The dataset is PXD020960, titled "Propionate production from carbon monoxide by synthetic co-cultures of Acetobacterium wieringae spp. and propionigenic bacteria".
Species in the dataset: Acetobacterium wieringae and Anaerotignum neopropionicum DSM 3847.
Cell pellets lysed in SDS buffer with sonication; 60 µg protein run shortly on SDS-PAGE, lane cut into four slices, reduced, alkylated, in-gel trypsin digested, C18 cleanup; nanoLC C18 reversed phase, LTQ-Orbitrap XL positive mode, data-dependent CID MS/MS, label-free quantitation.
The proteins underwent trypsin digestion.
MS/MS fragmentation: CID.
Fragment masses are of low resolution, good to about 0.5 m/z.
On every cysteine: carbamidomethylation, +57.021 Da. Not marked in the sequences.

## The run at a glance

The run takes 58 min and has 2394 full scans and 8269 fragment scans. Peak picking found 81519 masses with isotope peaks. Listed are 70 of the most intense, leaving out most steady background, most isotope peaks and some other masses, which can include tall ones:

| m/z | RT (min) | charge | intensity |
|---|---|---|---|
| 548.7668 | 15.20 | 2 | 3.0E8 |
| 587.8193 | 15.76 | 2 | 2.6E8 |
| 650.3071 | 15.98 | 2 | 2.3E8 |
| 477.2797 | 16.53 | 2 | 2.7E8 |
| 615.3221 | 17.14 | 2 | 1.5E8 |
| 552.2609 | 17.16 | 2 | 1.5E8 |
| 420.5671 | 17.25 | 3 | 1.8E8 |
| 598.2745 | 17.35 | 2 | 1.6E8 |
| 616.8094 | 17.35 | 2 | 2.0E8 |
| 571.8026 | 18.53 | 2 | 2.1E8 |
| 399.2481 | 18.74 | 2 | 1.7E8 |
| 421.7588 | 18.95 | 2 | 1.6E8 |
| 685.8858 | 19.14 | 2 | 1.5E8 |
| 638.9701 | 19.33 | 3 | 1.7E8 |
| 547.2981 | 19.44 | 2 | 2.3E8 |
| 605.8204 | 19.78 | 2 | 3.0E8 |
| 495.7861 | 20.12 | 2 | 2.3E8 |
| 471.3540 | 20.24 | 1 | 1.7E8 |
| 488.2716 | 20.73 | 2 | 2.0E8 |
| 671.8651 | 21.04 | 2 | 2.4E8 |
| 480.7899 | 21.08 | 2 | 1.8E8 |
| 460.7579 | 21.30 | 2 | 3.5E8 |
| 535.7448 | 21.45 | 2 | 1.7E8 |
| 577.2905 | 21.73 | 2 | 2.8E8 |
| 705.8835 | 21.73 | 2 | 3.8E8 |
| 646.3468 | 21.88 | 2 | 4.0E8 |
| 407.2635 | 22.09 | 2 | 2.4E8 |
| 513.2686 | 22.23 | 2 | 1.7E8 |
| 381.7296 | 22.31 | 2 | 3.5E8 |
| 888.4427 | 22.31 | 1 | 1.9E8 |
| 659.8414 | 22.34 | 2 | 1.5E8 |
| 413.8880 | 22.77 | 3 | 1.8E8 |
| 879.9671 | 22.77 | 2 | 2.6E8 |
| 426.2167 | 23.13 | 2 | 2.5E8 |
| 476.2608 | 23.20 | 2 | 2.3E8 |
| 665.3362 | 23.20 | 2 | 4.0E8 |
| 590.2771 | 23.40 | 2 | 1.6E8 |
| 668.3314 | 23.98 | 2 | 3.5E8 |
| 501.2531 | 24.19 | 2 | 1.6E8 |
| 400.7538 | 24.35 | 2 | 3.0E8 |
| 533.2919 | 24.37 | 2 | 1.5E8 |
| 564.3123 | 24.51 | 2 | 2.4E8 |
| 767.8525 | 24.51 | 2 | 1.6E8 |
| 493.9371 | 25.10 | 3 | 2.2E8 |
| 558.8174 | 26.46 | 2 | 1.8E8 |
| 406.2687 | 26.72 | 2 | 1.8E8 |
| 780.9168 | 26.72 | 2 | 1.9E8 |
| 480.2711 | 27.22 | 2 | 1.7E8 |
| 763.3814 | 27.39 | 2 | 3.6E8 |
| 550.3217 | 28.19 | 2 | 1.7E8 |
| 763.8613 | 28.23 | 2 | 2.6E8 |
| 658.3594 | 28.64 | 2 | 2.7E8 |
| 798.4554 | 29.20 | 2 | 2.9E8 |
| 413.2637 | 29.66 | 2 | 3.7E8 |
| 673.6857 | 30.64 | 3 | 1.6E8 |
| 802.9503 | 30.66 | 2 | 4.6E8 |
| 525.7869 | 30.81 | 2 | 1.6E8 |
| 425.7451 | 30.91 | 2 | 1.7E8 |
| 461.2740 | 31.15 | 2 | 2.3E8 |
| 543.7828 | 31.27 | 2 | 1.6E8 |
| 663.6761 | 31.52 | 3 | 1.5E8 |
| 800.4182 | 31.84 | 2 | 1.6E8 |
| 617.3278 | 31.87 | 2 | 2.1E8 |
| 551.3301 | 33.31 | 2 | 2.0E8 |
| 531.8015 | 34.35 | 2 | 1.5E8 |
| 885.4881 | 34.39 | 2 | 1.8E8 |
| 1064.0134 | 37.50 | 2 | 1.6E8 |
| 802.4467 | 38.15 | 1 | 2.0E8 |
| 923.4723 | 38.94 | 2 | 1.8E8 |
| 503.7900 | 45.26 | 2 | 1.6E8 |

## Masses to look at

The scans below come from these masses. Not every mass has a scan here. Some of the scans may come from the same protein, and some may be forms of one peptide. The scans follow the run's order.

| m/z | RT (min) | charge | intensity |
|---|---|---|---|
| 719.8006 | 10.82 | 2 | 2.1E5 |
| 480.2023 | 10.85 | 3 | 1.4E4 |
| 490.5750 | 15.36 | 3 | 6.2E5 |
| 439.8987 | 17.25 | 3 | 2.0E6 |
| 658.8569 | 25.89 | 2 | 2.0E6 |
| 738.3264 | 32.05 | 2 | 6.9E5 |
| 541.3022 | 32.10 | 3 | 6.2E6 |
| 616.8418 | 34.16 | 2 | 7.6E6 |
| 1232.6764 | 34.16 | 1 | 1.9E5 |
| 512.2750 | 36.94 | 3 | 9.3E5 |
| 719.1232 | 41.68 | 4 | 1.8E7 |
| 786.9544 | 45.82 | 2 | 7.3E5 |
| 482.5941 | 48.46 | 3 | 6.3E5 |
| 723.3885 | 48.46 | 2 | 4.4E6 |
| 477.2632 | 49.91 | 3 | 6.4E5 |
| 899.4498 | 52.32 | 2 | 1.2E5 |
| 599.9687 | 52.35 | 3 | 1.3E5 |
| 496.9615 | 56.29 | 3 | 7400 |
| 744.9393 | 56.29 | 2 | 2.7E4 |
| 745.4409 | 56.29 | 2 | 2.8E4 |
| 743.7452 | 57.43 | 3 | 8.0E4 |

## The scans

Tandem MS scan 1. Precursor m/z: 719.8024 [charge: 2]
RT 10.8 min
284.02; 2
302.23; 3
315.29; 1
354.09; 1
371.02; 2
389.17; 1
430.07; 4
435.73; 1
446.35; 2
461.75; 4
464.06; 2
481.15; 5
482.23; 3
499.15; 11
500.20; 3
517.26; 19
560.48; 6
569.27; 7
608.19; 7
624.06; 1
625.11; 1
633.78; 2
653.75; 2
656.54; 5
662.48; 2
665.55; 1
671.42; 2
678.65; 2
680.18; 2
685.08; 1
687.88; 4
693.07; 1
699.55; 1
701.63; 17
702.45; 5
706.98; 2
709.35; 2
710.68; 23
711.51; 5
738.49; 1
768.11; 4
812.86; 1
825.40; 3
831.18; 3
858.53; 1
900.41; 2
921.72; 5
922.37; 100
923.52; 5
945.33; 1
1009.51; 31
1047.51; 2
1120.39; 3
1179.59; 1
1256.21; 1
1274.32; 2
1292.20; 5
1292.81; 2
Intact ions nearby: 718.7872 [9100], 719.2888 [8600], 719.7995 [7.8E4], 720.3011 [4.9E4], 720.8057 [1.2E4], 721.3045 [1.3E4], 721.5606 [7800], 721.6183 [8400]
Candidate: DGEQSPGCSM[Oxidation]NLK
Assignment confidence: firm, 99%
Ions assigned:
y_8: 922.37
y_9: 1009.51
p-H2O++: 710.68
b_5: 517.26
b_5-H2O: 499.15
y_10++: 569.27
y_5: 608.19
y_8 isotope: 923.52
b_4: 430.07
y_6: 768.11
y_8++: 461.75
b_8: 831.18
y_7: 825.40
b_3: 302.23
y_10-NH3: 1120.39
b_3-H2O: 284.02
y_12++: 662.48

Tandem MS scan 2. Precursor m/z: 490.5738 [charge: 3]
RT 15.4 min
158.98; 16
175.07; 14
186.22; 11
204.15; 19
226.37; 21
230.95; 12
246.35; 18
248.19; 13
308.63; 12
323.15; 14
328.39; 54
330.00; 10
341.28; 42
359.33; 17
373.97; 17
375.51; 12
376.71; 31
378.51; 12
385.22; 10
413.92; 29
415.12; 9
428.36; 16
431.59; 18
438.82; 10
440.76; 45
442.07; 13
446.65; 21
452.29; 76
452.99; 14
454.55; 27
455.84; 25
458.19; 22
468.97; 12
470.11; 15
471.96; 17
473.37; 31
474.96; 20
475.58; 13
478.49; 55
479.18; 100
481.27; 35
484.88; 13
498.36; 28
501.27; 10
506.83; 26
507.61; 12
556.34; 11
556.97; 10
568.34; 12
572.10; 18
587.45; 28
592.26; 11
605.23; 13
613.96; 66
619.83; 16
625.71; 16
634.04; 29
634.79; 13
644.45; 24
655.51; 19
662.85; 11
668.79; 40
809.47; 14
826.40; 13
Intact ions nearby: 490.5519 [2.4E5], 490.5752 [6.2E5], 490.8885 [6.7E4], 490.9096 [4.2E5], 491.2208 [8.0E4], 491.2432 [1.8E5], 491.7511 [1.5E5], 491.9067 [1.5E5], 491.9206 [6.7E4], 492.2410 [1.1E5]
Candidate: DKDVWGNSNIHGK
Assignment confidence: good, 90%
Ions assigned:
y_11++: 613.96
y_6++: 328.39
y_3: 341.28
y_8++: 413.92
b_11++: 634.04
y_4: 454.55
y_9++: 506.83
b_5: 644.45
b_4: 458.19
y_6: 655.51
y_2: 204.15
b_3: 359.33
p-H2O+++: 484.88
y_8: 826.40
y_5: 568.34
y_10++ or b_10-H2O++: 556.34
y_2-H2O: 186.22
y_7++: 385.22

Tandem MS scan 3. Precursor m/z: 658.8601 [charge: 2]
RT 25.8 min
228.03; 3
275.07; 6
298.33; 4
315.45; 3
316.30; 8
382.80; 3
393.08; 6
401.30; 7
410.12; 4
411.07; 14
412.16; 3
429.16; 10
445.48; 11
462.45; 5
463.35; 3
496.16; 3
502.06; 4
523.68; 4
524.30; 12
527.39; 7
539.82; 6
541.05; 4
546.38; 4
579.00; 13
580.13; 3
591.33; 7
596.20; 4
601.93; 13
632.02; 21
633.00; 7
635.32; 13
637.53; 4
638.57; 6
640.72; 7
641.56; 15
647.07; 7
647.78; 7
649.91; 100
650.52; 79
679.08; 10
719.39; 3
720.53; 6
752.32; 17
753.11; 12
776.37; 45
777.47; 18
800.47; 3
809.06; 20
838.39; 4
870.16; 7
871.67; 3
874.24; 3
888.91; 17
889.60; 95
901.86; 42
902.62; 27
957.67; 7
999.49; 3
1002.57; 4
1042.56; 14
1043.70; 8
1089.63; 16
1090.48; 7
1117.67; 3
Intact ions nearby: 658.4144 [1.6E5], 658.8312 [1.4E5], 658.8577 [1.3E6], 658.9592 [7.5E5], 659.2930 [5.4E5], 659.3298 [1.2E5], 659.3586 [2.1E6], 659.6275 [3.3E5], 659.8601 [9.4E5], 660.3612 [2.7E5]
Candidate: QVSLLGQESIDK
Assignment confidence: firm, 99%
Ions assigned:
p-H2O++: 649.91
y_8: 889.60
y_7: 776.37
y_7 isotope: 777.47
y_10: 1089.63
b_4-NH3: 411.07
b_5-NH3: 524.30
y_8++: 445.48
y_10 isotope: 1090.48
y_5: 591.33
y_4: 462.45
b_3-NH3: 298.33
y_9: 1002.57
b_8-NH3: 838.39
b_4-NH3 isotope: 412.16
y_6: 719.39
b_2: 228.03

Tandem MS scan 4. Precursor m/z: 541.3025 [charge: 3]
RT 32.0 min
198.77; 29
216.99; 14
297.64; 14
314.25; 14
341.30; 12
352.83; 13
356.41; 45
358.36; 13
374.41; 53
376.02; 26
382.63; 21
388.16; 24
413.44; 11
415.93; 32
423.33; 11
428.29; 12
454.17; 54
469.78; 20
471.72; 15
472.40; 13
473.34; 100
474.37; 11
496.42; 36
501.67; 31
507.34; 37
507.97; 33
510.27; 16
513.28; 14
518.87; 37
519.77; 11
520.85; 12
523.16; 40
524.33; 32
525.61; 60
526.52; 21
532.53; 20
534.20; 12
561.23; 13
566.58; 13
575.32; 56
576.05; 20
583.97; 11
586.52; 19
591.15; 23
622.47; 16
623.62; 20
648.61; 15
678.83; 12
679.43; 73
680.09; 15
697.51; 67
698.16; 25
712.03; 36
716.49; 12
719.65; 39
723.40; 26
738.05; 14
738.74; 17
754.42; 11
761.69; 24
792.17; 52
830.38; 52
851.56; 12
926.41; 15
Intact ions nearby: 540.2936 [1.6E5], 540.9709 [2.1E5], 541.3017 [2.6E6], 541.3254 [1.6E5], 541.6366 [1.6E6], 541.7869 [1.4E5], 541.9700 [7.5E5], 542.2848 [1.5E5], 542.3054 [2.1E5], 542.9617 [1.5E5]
Candidate: unknown

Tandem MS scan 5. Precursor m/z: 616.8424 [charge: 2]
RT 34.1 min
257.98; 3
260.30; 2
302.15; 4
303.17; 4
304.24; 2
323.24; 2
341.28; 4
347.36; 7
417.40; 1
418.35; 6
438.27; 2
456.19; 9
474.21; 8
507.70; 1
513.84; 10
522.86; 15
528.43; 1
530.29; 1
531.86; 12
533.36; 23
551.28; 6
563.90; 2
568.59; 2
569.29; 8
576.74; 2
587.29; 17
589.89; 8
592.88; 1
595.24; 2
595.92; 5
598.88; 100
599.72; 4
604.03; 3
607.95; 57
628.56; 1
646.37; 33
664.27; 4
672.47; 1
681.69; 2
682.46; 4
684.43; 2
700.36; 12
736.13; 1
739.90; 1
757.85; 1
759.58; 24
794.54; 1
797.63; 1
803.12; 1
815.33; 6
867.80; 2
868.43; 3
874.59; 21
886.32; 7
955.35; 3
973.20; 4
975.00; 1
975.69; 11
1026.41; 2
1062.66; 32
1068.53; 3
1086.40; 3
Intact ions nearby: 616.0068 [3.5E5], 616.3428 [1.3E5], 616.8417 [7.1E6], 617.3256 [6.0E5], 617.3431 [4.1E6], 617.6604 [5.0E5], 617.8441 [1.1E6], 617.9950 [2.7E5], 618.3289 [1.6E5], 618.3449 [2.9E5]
Candidate: GLSTDIIDASLK
Assignment confidence: firm, 99%
Ions assigned:
p-H2O++: 607.95
y_6: 646.37
y_10: 1062.66
y_7: 759.58
y_5: 533.36
y_8: 874.59
b_6: 587.29
y_10-H2O++: 522.86
b_7: 700.36
y_10++: 531.86
y_9: 975.69
b_5-H2O: 456.19
b_6-H2O: 569.29
b_5: 474.21
b_9: 886.32
y_3: 347.36
b_8: 815.33
y_4: 418.35
b_7-H2O: 682.46
b_4-H2O: 341.28
b_11-H2O: 1068.53
b_9-H2O: 868.43

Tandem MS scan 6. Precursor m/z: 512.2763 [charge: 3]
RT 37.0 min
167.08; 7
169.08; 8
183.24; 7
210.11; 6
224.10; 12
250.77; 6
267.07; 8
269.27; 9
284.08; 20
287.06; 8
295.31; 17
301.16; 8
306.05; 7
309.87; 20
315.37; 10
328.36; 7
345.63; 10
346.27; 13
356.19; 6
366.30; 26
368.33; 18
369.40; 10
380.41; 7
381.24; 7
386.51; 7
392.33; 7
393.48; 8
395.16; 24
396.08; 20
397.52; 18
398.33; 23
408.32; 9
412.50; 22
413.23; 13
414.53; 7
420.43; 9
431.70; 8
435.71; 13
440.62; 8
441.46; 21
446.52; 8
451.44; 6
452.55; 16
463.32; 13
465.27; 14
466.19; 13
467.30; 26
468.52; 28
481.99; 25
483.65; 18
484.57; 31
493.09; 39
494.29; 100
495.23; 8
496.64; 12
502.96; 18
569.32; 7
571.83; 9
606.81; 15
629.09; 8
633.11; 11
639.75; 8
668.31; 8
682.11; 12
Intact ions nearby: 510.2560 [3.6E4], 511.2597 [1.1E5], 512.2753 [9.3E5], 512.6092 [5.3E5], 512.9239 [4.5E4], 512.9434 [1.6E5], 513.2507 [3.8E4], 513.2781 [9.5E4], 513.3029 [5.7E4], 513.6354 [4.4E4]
Candidate: no peptide assigned

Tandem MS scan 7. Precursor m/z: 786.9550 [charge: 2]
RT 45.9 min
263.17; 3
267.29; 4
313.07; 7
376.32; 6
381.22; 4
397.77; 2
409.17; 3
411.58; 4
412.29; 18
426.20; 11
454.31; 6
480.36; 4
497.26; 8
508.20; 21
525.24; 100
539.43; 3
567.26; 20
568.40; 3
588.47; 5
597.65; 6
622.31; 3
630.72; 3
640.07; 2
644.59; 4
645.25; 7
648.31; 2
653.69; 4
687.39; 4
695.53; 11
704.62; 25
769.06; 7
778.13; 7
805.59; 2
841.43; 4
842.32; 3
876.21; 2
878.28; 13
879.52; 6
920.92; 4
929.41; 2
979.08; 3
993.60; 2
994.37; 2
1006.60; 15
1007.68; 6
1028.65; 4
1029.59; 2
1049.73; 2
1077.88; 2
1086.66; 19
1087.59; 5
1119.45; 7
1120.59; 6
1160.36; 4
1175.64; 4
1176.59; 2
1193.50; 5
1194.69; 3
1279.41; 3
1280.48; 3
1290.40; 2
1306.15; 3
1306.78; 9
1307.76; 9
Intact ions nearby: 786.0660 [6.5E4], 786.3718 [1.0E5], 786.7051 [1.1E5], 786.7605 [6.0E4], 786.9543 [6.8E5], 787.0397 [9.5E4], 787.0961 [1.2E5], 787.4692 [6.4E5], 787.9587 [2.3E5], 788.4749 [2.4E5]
Candidate: GLLGLIKPQEGSITF
Assignment confidence: firm, 99%
Ions assigned:
b_10++: 525.24
b_14++: 704.62
b_6: 567.26
y_9: 1006.60
y_8: 878.28
a_5: 426.20
b_7: 695.53
b_13 isotope: 1307.76
b_13: 1306.78
y_10: 1119.45
a_4: 313.07
y_9 isotope: 1007.68
b_5: 454.31
y_10 isotope: 1120.59
b_12: 1193.50
b_12-H2O: 1175.64
b_6 isotope: 568.40
b_12 isotope: 1194.69
a_6: 539.43
b_10: 1049.73

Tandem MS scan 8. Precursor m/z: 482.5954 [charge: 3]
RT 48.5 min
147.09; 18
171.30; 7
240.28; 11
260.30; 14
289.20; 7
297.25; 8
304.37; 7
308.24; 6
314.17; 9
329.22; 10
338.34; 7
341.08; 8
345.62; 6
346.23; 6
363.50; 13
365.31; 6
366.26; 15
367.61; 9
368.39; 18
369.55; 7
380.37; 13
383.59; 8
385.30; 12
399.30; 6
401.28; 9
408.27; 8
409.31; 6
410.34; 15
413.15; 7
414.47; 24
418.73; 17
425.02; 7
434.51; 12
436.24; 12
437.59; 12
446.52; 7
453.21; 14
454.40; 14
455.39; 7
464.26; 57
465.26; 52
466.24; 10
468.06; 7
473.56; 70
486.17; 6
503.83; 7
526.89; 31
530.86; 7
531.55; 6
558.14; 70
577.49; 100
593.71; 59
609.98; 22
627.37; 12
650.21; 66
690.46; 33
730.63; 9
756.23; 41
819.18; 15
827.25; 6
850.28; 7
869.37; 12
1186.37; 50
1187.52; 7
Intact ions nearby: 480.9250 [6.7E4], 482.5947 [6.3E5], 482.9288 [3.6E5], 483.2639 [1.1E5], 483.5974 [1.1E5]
Candidate: AGNAALEEIVM[Oxidation]ALK
Assignment confidence: firm, 99%
Ions assigned:
y_5: 577.49
b_11++: 558.14
b_13++: 650.21
b_12++: 593.71
b_12: 1186.37
b_8: 756.23
y_6: 690.46
y_1: 147.09
y_7++: 410.34
y_2: 260.30
b_9: 869.37
b_7: 627.37
b_5: 385.30
y_7-H2O++: 401.28
b_12 isotope: 1187.52
y_5++: 289.20
y_9++: 531.55
y_6++: 345.62

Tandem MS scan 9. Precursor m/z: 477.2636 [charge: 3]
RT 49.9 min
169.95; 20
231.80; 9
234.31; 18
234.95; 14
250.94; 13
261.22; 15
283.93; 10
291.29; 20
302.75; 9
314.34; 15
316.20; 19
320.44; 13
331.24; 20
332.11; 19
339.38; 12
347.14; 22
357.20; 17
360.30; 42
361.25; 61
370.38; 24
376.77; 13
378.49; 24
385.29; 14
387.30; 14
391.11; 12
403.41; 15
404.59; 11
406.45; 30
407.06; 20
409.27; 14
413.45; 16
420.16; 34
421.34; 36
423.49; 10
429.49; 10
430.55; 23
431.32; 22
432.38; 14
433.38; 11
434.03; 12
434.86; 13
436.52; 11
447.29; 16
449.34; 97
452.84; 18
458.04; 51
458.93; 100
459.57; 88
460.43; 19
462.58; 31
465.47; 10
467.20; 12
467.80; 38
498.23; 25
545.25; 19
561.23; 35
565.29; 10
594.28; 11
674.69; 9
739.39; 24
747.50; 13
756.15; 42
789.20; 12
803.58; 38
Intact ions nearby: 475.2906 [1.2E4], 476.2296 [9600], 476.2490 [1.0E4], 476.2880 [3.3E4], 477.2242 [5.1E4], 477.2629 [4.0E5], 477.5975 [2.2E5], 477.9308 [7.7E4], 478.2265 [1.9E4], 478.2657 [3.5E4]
Against scan 8, the neutral mass is about 16.00 Da lighter. The peaks in common include scan 8's b_5 and b_8. Moved by the same mass: that scan's y_5 to 561.23.
Candidate: AGNAALEEIVMALK
Assignment confidence: firm, 99%
Ions assigned:
b_8: 756.15
y_7: 803.58
y_5: 561.23
b_6: 498.23
y_3: 331.24
b_5: 385.29
y_11++: 594.28

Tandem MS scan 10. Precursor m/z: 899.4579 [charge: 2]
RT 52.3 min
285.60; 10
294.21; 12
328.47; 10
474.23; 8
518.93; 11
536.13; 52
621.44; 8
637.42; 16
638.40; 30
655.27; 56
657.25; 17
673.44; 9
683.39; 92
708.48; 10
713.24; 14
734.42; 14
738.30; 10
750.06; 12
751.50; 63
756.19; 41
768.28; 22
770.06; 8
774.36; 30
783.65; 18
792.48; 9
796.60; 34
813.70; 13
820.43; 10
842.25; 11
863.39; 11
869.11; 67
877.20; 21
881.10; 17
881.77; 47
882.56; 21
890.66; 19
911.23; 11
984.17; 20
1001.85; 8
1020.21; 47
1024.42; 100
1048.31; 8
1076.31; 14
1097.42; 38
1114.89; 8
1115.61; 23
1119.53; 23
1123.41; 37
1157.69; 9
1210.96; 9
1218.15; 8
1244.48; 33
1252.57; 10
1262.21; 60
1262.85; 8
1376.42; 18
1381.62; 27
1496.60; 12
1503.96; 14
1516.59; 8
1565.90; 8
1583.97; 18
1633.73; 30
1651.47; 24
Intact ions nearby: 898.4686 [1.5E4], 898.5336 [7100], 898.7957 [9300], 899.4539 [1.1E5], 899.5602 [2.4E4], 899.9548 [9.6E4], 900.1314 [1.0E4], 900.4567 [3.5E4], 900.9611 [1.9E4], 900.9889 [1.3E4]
Candidate: TLSDEEVLDLFNQFK
Assignment confidence: good, 90%
Ions assigned:
y_8: 1024.42
y_5: 683.39
y_4: 536.13
b_7-H2O: 756.19
b_10-H2O: 1097.42
y_9: 1123.41
y_6: 796.60
b_11-H2O: 1244.48
b_7: 774.36
b_14-H2O: 1633.73
y_11: 1381.62
b_14: 1651.47
b_10: 1115.61
p-H2O++: 890.66
b_12: 1376.42
b_6-H2O: 657.25
y_2: 294.21
y_12: 1496.60
y_7: 911.23
y_10: 1252.57
y_13++: 792.48
y_13-H2O: 1565.90

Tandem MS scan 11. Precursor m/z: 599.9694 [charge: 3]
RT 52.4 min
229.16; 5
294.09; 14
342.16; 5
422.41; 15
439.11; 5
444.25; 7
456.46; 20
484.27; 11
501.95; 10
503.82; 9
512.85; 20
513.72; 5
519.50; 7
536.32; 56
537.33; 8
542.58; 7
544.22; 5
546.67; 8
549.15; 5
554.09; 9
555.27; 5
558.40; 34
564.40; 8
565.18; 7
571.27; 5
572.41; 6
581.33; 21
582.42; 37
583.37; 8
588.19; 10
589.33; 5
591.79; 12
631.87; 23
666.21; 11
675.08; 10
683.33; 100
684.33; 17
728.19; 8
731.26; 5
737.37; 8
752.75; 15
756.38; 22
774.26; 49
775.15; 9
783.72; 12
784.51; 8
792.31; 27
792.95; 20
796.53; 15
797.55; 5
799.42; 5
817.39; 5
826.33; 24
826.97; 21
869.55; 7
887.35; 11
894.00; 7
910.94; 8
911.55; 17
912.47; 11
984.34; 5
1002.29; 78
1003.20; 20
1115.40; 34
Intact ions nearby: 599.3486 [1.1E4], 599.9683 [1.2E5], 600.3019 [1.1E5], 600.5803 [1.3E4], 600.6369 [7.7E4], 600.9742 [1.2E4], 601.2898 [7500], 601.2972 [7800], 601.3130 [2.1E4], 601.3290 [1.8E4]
Same neutral mass as scan 10, at another charge and at about the same time. The peaks in common include scan 10's b_7, b_10, y_2, y_4, y_5, y_6, y_7 and y_13++.
Candidate: TLSDEEVLDLFNQFK
Assignment confidence: firm, 99%
Ions assigned:
y_5: 683.33
b_9: 1002.29
y_4: 536.32
b_7: 774.26
b_10: 1115.40
b_10++: 558.40
y_13++: 792.31
b_14++: 826.33
b_11++: 631.87
b_7-H2O: 756.38
b_9 isotope: 1003.20
y_7++: 456.46
y_8++: 512.85
y_5 isotope: 684.33
y_7: 911.55
b_13++: 752.75
y_3: 422.41
y_6: 796.53
y_2: 294.09
b_8: 887.35
y_7 isotope: 912.47
y_5-NH3: 666.21
b_6: 675.08
b_9++: 501.95
b_7 isotope: 775.15
y_8-H2O++: 503.82
y_4 isotope: 537.33
b_8++: 444.25
b_14-H2O++: 817.39
b_9-H2O: 984.34
y_6 isotope: 797.55
y_5++: 342.16

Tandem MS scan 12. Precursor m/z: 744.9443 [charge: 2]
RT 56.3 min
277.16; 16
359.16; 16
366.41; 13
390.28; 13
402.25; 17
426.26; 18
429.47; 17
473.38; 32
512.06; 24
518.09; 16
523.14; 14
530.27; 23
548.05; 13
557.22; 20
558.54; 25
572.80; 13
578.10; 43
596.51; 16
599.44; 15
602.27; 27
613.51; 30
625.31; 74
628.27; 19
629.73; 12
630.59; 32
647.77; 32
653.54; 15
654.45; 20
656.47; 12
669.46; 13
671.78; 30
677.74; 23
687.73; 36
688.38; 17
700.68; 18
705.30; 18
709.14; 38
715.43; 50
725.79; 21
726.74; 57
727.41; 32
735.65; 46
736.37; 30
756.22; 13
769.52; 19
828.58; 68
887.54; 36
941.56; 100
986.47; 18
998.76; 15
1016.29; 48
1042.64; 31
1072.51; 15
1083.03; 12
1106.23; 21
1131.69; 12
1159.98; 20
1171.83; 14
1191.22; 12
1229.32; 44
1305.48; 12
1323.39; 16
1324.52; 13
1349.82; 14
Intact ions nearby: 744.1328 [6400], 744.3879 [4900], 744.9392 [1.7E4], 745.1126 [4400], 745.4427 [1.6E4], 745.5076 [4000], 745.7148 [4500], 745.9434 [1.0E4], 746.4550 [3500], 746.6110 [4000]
Candidate: EGIFTIILEGGVIK
Assignment confidence: good, 90%
Ions assigned:
y_9: 941.56
y_8: 828.58
y_7: 715.43
p-H2O++: 735.65
b_8: 887.54
y_5: 473.38
y_10: 1042.64
y_6: 602.27
b_5-H2O: 530.27
y_3: 359.16
b_5: 548.05

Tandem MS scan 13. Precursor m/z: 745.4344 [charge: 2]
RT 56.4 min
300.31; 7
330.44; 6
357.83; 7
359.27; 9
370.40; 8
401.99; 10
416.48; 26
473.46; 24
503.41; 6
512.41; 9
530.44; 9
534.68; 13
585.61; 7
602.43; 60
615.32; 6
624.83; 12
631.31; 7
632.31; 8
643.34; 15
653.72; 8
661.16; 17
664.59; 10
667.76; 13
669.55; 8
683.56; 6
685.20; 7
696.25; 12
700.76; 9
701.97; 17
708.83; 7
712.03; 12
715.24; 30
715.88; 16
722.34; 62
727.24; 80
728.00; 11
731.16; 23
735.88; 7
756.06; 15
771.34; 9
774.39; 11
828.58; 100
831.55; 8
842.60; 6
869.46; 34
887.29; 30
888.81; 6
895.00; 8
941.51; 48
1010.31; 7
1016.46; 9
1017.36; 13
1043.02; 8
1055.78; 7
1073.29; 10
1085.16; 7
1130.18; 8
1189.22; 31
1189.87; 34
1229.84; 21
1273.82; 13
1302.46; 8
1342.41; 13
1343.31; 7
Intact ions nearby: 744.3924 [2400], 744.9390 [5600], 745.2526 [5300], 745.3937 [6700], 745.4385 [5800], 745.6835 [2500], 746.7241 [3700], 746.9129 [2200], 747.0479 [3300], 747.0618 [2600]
Candidate: EGIFTIILEGGVIK with an M+1 precursor
Assignment confidence: good, 90%
Ions assigned:
y_8: 828.58
y_6: 602.43
y_9: 941.51
b_8-H2O: 869.46
y_11: 1189.87
b_8: 887.29
y_4: 416.48
y_5: 473.46
b_12: 1229.84
b_6-H2O: 643.34
b_7: 774.39
b_5-H2O: 530.44
b_9: 1016.46
y_3: 359.27
b_3: 300.31
b_10-H2O: 1055.78
p-H2O++: 735.88

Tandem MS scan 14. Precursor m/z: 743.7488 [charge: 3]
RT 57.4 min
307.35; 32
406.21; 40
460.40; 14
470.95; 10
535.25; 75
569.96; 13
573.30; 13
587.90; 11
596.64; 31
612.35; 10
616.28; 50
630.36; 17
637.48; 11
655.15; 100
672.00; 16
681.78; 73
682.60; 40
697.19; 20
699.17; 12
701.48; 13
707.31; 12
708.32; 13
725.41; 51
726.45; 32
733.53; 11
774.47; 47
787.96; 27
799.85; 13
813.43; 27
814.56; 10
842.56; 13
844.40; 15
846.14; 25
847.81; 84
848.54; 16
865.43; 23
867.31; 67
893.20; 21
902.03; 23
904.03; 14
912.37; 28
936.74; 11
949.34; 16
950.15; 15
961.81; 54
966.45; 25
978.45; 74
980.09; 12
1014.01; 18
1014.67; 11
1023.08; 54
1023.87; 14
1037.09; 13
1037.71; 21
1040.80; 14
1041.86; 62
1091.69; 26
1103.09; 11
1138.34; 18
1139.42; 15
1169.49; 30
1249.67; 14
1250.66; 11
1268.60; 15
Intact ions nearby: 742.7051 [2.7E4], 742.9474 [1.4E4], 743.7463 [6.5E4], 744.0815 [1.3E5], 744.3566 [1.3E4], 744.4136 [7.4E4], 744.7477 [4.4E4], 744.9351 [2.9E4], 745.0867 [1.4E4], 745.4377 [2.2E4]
Candidate: AIIEDIPIIITGLNAFEVCK
Assignment confidence: firm, 99%
Ions assigned:
b_6: 655.15
b_16++: 847.81
y_4: 535.25
b_9: 978.45
b_13++: 681.78
y_7: 867.31
b_19++: 1041.86
y_18++: 1023.08
b_18++: 961.81
b_12-H2O++: 616.28
b_15++: 774.47
y_3: 406.21
y_2: 307.35
b_11++: 596.64
b_17++: 912.37
y_14++: 787.96
b_10: 1091.69
y_17++: 966.45
y_16++: 902.03
b_8: 865.43
y_9: 1037.71
y_15++: 844.40
b_12: 1249.67
y_10++: 569.96
b_11-H2O++: 587.90
b_12 isotope: 1250.66

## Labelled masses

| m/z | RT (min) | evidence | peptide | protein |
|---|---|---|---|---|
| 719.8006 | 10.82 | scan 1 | DGEQSPGCSM[Oxidation]NLK | 2-isopropylmalate synthase (A0A1F2PJ10) |
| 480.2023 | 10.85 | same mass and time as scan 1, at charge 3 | DGEQSPGCSM[Oxidation]NLK | 2-isopropylmalate synthase (A0A1F2PJ10) |
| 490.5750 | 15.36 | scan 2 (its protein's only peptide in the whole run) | DKDVWGNSNIHGK | DUF4352 domain-containing protein (A0A1F2PN71) (rests on one peptide) |
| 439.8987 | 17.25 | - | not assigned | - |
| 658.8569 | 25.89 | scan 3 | QVSLLGQESIDK | MOSC domain protein (A0A1F2PEA9) |
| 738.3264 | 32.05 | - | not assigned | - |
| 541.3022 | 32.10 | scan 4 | not assigned | - |
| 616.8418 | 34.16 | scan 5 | GLSTDIIDASLK | 2-isopropylmalate synthase (A0A1F2PJ10) |
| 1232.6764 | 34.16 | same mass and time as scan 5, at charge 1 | GLSTDIIDASLK | 2-isopropylmalate synthase (A0A1F2PJ10) |
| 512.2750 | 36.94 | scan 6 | not assigned | - |
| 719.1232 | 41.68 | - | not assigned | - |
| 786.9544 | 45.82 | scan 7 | GLLGLIKPQEGSITF | High-affinity zinc uptake system ATP-binding protein ZnuC (A0A1F2PIY8) |
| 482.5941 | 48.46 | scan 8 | AGNAALEEIVM[Oxidation]ALK | 2-isopropylmalate synthase (A0A1F2PJ10) |
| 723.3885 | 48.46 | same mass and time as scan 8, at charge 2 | AGNAALEEIVM[Oxidation]ALK | 2-isopropylmalate synthase (A0A1F2PJ10) |
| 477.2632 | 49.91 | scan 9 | AGNAALEEIVMALK | 2-isopropylmalate synthase (A0A1F2PJ10) |
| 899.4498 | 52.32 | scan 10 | TLSDEEVLDLFNQFK | 2-isopropylmalate synthase (A0A1F2PJ10) |
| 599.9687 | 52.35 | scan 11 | TLSDEEVLDLFNQFK | 2-isopropylmalate synthase (A0A1F2PJ10) |
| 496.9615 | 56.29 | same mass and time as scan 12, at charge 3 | EGIFTIILEGGVIK | MOSC domain protein (A0A1F2PEA9) |
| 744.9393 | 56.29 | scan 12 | EGIFTIILEGGVIK | MOSC domain protein (A0A1F2PEA9) |
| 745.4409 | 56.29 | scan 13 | EGIFTIILEGGVIK with an M+1 precursor | MOSC domain protein (A0A1F2PEA9) |
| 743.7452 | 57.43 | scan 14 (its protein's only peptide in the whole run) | AIIEDIPIIITGLNAFEVCK | AraC family transcriptional regulator (A0A1F2PMI0) (rests on one peptide) |

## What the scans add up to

- Scans 1, 5, 8, 9, 10 and 11: 4 peptides of 2-isopropylmalate synthase (leuA_4, A0A1F2PJ10). These scans cover residues 14-26, 236-249, 347-361 and 478-489 of its 517 residues.
- Scans 3, 12 and 13: 2 peptides of MOSC domain protein (ACWI_35490, A0A1F2PEA9). These scans cover residues 44-55 and 123-136 of its 145 residues.